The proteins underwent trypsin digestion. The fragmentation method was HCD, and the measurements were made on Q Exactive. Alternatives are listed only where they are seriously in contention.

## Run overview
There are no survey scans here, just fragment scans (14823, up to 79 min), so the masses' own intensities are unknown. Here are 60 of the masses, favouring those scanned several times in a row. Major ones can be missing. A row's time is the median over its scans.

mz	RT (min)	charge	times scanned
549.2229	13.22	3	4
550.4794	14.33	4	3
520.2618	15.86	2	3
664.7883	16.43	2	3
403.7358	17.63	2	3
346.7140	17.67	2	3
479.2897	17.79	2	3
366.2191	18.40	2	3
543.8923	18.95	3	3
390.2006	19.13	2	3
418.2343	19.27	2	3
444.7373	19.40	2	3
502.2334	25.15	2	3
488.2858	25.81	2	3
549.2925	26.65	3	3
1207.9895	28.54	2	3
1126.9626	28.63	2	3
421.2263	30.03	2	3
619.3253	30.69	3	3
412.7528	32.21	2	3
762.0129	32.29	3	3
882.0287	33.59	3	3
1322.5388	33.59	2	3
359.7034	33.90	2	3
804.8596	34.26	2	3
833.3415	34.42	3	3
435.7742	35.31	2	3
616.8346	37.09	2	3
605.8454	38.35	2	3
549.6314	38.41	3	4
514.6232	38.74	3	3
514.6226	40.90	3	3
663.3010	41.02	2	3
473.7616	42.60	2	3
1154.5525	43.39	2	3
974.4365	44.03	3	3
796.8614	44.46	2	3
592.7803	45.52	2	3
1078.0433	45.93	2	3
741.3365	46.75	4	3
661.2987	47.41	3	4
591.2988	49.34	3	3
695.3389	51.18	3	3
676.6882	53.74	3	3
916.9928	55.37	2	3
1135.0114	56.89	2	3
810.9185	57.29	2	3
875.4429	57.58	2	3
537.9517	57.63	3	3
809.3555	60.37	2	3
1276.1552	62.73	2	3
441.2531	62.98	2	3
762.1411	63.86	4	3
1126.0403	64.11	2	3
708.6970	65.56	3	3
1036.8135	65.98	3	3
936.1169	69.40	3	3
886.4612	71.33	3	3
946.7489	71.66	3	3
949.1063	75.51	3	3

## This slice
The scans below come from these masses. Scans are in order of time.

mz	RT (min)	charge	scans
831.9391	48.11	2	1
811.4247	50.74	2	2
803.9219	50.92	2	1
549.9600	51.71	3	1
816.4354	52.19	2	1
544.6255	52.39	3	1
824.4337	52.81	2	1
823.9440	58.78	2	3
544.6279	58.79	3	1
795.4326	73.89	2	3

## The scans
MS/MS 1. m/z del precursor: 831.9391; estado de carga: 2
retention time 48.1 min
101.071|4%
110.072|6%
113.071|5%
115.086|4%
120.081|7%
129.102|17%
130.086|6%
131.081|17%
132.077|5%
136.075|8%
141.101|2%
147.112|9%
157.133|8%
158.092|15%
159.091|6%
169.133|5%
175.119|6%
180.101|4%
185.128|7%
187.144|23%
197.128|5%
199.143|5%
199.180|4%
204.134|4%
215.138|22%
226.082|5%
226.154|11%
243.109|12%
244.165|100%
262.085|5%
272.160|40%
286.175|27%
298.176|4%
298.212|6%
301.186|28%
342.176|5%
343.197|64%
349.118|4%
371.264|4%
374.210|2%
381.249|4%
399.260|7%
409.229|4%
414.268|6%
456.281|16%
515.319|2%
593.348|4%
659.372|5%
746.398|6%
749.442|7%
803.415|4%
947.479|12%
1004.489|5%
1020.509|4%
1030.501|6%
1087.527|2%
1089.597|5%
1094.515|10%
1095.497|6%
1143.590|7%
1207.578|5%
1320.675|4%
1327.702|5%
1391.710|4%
Sequence: (cam)-TIALIM(ox)NSSGSTGLPK (confidence 70%)
Fragment annotation: y1 147.112, y2 244.165, y4 414.268, y5 515.319, y7 659.372, y8 746.398, y10 947.479, y11 1094.515, y12 1207.578, y13 1320.675, y14 1391.710, b2 272.160, b3 343.197, b4 456.281, b9 1004.489, y1-18 129.102, y1-17 130.086, y2-18 226.154, y12-64 1143.590, a1 131.081, internal IA-28 157.133, internal IA 185.128, internal M(ox)N 262.085, internal IAL 298.212, internal M(ox)NS 349.118, internal LIM(ox) 374.210

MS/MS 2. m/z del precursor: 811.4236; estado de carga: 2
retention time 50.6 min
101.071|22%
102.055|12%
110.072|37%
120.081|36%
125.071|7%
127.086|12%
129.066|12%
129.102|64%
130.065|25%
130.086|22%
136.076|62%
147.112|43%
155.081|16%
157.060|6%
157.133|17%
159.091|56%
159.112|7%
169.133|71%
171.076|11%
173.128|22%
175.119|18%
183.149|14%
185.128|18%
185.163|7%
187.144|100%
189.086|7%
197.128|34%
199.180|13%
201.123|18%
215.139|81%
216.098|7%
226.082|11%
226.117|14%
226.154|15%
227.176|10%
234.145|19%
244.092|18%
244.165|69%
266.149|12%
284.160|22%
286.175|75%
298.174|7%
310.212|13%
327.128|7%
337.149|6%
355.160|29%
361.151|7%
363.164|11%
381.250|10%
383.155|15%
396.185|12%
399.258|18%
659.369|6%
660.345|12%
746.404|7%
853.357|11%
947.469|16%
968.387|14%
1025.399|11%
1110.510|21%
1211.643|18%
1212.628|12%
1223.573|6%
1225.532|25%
Sequence: TIALIM(diox)NSSGSTGLPK (confidence 90%)
Fragment annotation: y1 147.112, y2 244.165, y7 659.369, y8 746.404, y10 947.469, y11 1110.510, y12 1223.573, b2 215.139, b3 286.175, b4 399.258, y1-18 129.102, y1-17 130.086, y2-18 226.154, b2-18 197.128, b4-18 381.250, a2 187.144

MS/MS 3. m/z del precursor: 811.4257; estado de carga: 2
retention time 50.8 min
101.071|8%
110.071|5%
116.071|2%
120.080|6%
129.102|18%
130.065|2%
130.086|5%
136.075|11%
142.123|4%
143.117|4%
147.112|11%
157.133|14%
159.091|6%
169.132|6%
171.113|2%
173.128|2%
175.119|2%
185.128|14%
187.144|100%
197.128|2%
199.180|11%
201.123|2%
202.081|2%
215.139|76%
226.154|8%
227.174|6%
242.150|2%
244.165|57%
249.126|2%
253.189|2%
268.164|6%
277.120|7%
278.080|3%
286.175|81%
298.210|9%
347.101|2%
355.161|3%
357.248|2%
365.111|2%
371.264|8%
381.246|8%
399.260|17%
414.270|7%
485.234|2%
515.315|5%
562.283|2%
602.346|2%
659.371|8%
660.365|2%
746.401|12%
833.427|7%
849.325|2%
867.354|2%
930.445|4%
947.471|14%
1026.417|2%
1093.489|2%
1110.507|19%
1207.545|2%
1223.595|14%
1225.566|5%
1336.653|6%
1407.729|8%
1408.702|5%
Same precursor as scan 2 and at about the same time. The peaks in common include that scan's b4, y1, y2, y7, y8, y10, y11 and y12.
Sequence: TIALIM(diox)NSSGSTGLPK (confidence 90%)
Fragment annotation: y1 147.112, y2 244.165, y3 357.248, y4 414.270, y5 515.315, y6 602.346, y7 659.371, y8 746.401, y9 833.427, y10 947.471, y11 1110.507, y12 1223.595, b2 215.139, b3 286.175, b4 399.260, y1-18 129.102, y1-17 130.086, y2-18 226.154, y10-17 930.445, y11-17 1093.489, b2-18 197.128, b3-18 268.164, b4-18 381.246, a2 187.144, a4 371.264, internal GL-28 143.117, internal IA-28 157.133, internal GL 171.113, internal IA 185.128, internal LI-28 199.180, internal NS 202.081, internal LI 227.174, internal IM(diox)-28 249.126, internal IM(diox) 277.120, internal M(diox)N 278.080, internal IAL 298.210, internal M(diox)NS-18 347.101, internal M(diox)NS 365.111

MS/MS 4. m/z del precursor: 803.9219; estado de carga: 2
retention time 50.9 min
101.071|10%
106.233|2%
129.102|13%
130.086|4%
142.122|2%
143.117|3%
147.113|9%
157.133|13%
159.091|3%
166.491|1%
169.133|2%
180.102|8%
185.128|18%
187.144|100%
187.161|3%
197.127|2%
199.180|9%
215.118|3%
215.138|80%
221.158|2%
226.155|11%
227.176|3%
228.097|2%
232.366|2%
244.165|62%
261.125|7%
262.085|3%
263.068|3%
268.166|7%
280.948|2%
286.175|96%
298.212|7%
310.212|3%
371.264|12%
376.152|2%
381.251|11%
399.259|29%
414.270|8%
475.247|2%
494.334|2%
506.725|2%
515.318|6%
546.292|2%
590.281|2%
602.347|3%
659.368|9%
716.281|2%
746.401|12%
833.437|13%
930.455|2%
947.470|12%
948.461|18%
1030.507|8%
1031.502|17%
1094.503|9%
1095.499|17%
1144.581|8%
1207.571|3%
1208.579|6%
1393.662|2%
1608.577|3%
Against scan 2, this peptide measures about 15.00 Da lighter. The peaks in common include scan 2's b2, b3, b4, y1, y2 and y8. Moved by the same mass: scan 2's y11 to 1095.499, y12 to 1208.579.
Sequence: TIALIM(ox)N(deam)SSGSTGLPK (confidence 99%)
Fragment annotation: y1 147.113, y2 244.165, y4 414.270, y5 515.318, y6 602.347, y8 746.401, y9 833.437, y11 1095.499, y12 1208.579, b2 215.138, b3 286.175, b4 399.259, b9 948.461, y1-18 129.102, y1-17 130.086, y2-18 226.155, y11-64 1031.502, y12-64 1144.581, b2-18 197.127, b3-18 268.166, b4-18 381.251, b5-18 494.334, b9-18 930.455, a2 187.144, a4 371.264, internal IA-28 157.133, internal IA 185.128, internal LI-28 199.180, internal LI 227.176, internal IM(ox) 261.125, internal M(ox)N(deam) 263.068, internal IAL 298.212, internal IM(ox)N(deam) 376.152

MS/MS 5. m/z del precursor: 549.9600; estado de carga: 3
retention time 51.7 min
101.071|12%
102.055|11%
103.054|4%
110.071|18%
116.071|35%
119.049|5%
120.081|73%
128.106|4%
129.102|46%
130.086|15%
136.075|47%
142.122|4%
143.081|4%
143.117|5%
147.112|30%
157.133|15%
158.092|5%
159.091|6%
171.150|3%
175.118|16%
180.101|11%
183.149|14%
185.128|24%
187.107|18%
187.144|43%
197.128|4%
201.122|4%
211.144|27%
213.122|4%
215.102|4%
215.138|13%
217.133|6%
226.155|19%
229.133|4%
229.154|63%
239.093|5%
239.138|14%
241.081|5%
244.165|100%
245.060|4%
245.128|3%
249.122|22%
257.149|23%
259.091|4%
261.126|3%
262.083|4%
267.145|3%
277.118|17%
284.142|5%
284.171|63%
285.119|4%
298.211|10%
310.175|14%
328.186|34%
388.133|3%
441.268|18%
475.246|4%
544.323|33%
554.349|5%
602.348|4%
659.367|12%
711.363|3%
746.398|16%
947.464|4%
Against scan 4, this peptide measures about 41.03 Da heavier. Shared peaks include that scan's y1, y2, y6 and y8.
Sequence: (ac)-TIALIM(ox)NSSGSTGLPK (confidence 85%)
Fragment annotation: y1 147.112, y2 244.165, y6 602.348, y7 659.367, y8 746.398, y10 947.464, b2 257.149, b3 328.186, b4 441.268, b5 554.349, y1-18 129.102, y1-17 130.086, y2-18 226.155, b2-18 239.138, b3-18 310.175, a1 116.071, a2 229.154, internal IAL 298.211

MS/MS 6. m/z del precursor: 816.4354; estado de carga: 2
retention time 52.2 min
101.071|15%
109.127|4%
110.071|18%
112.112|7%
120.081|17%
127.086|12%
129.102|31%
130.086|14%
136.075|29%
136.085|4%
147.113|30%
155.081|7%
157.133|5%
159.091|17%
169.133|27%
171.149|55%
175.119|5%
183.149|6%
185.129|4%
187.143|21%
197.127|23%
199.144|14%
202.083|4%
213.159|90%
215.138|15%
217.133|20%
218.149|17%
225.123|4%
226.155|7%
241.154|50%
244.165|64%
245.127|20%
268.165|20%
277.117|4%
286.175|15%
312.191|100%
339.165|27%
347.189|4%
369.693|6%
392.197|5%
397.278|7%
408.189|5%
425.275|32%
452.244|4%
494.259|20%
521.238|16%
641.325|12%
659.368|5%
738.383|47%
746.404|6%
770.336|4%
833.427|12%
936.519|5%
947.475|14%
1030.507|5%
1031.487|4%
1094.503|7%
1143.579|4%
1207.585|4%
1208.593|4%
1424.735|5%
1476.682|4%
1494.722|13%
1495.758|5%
Against scan 5, the neutral mass is about 16.00 Da lighter. Shared peaks include scan 5's y1, y2, y7, y8 and y10. Moved by the same mass: that scan's b2 to 241.154, b3 to 312.191, b4 to 425.275.
Sequence: (+26)-TIALIM(ox)NSSGSTGLPK (confidence 75%)
Fragment annotation: y1 147.113, y2 244.165, y7 659.368, y8 746.404, y9 833.427, y10 947.475, y11 1094.503, y12 1207.585, b2 241.154, b3 312.191, b4 425.275, b10 1030.507, y1-18 129.102, y1-17 130.086, y2-18 226.155, a2 213.159, a4 397.278, internal GLP 268.165, y12 M+1 1208.593

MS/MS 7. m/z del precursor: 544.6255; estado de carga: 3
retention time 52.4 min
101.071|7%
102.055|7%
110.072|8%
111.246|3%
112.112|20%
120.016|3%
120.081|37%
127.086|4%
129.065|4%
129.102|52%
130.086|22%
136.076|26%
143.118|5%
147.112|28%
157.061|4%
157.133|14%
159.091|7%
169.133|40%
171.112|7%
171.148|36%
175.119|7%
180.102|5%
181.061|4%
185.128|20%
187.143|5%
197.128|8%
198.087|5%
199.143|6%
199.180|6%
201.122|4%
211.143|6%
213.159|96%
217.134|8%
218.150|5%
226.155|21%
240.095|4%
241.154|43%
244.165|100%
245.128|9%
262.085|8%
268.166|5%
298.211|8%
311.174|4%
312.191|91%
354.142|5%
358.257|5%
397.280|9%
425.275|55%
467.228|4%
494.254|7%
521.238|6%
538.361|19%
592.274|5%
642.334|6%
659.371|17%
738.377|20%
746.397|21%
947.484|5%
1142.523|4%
Relative to scan 5, the neutral mass is about 16.00 Da lighter. Shared peaks include that scan's y1, y2, y7, y8 and y10. Moved by the same mass: scan 5's b3 to 312.191, b4 to 425.275.
Sequence: (+26)-TIALIM(ox)NSSGSTGLPK (confidence 85%)
Fragment annotation: y1 147.112, y2 244.165, y7 659.371, y8 746.397, y10 947.484, b2 241.154, b3 312.191, b4 425.275, b5 538.361, y1-18 129.102, y1-17 130.086, y2-18 226.155, a2 213.159, a4 397.280, internal GL-28 143.118, internal IA-28 157.133, internal GL 171.112, internal IA 185.128, internal LP 211.143, internal M(ox)N 262.085, internal GLP 268.166, internal IAL 298.211

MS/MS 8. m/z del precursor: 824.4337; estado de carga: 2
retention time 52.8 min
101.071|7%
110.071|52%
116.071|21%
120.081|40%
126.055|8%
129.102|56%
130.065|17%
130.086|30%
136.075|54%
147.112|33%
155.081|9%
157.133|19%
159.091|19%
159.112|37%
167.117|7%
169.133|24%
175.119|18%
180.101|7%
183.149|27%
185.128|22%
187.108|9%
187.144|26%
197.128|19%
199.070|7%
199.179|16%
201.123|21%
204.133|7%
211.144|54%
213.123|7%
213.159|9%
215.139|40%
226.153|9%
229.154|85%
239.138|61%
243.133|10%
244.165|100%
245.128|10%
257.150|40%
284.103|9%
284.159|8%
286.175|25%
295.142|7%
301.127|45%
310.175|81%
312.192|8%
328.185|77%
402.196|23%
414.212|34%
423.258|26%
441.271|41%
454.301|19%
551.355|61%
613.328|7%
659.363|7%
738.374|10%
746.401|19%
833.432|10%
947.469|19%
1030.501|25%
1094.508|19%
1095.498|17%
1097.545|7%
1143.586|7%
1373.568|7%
Same neutral mass as scan 5, in a different charge state. Recurring here: scan 5's b2, b3, b4, y1, y2, y7, y8 and y10.
Sequence: (ac)-TIALIM(ox)NSSGSTGLPK (confidence 85%)
Fragment annotation: y1 147.112, y2 244.165, y7 659.363, y8 746.401, y9 833.432, y10 947.469, y11 1094.508, b2 257.150, b3 328.185, b4 441.271, y1-18 129.102, y1-17 130.086, y2-18 226.153, b2-18 239.138, b3-18 310.175, b4-18 423.258, a1 116.071, a2 229.154, internal IA-28 157.133, internal LP-28 183.149, internal IA 185.128, internal LP 211.144

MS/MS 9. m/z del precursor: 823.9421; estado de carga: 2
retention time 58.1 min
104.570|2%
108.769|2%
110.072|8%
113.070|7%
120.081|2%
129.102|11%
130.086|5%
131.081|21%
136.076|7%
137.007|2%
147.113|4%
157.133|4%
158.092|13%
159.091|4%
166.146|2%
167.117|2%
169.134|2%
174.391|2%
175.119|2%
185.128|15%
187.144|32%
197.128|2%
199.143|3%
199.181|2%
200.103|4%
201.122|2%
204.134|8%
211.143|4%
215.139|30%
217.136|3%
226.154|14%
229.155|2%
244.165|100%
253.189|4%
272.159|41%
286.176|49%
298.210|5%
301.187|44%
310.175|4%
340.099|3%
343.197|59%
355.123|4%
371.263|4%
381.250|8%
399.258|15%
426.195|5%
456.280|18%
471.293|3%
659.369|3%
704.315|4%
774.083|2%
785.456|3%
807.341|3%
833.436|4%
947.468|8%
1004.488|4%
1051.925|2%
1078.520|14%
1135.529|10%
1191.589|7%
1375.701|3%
Compared with scan 3, the neutral mass is about 25.03 Da heavier. Recurring here: scan 3's y1, y2, y7, y9 and y10.
Sequence: (cam)-TIALIMNSSGSTGLPK (confidence 70%)
Fragment annotation: y1 147.113, y2 244.165, y7 659.369, y9 833.436, y10 947.468, y11 1078.520, y12 1191.589, b2 272.159, b3 343.197, b4 456.280, y1-18 129.102, y1-17 130.086, y2-18 226.154, a1 131.081, internal IA-28 157.133, internal IA 185.128, internal LP 211.143, internal IAL 298.210

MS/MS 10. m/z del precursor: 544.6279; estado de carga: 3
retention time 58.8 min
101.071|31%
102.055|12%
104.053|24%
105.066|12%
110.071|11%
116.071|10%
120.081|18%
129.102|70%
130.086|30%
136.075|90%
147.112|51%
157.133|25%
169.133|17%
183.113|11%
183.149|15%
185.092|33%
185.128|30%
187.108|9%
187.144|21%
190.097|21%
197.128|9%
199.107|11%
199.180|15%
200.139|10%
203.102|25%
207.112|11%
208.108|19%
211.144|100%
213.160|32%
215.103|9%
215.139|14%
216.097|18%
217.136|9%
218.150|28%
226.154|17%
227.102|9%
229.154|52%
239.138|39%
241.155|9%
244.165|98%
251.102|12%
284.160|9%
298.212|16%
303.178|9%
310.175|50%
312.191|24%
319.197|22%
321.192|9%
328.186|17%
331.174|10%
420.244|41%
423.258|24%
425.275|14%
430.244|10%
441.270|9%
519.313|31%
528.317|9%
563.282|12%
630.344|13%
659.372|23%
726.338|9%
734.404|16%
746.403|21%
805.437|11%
Sequence: unassigned

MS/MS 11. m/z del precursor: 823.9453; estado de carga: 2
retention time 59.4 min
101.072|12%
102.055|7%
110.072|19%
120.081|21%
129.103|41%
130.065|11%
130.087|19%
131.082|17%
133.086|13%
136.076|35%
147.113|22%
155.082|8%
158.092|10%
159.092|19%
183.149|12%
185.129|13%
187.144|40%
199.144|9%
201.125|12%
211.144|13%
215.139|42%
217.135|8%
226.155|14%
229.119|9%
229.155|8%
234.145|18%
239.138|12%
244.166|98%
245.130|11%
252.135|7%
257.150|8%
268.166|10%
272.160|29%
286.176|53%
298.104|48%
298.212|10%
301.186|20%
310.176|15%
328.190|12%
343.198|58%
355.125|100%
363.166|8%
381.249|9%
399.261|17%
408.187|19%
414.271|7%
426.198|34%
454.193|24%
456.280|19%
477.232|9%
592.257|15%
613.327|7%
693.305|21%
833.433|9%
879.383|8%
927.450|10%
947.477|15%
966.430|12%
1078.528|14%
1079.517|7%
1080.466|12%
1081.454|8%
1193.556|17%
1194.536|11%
Sequence: no reliable match

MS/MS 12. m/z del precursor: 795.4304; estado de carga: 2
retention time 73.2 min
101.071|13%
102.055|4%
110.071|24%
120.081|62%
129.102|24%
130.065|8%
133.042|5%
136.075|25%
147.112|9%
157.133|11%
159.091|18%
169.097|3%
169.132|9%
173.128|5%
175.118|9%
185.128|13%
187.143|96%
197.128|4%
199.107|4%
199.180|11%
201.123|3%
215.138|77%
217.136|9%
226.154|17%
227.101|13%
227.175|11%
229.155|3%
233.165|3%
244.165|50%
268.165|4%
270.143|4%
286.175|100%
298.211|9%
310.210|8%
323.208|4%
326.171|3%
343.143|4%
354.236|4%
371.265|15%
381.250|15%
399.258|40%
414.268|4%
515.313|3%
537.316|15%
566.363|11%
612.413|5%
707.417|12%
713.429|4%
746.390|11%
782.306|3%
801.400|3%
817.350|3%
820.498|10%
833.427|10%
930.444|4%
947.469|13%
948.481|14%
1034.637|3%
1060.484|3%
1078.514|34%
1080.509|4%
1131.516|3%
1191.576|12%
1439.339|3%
Compared with scan 2, this peptide measures about 31.99 Da lighter. Recurring here: scan 2's b2, b3, b4, y1, y2, y8 and y10. Shifted by that mass: scan 2's y11 to 1078.514.
Sequence: TIALIMNSSGSTGLPK (confidence 99%)
Fragment annotation: y1 147.112, y2 244.165, y4 414.268, y5 515.313, y8 746.390, y9 833.427, y10 947.469, y11 1078.514, b2 215.138, b3 286.175, b4 399.258, y1-18 129.102, y2-18 226.154, y10-17 930.444, b2-18 197.128, b3-18 268.165, b4-18 381.250, a2 187.143, a4 371.265, internal IA-28 157.133, internal IA 185.128, internal LI-28 199.180, internal LI 227.175, internal IAL 298.211

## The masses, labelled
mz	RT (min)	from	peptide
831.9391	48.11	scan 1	(cam)-TIALIM(ox)NSSGSTGLPK (uncertain)
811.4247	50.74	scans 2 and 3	TIALIM(diox)NSSGSTGLPK
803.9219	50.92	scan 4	TIALIM(ox)N(deam)SSGSTGLPK
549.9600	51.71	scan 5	(ac)-TIALIM(ox)NSSGSTGLPK
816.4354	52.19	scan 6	(+26)-TIALIM(ox)NSSGSTGLPK (uncertain)
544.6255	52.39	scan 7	(+26)-TIALIM(ox)NSSGSTGLPK
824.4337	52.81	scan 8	(ac)-TIALIM(ox)NSSGSTGLPK
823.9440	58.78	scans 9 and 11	(cam)-TIALIMNSSGSTGLPK (uncertain)
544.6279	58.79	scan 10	unknown
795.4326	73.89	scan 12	TIALIMNSSGSTGLPK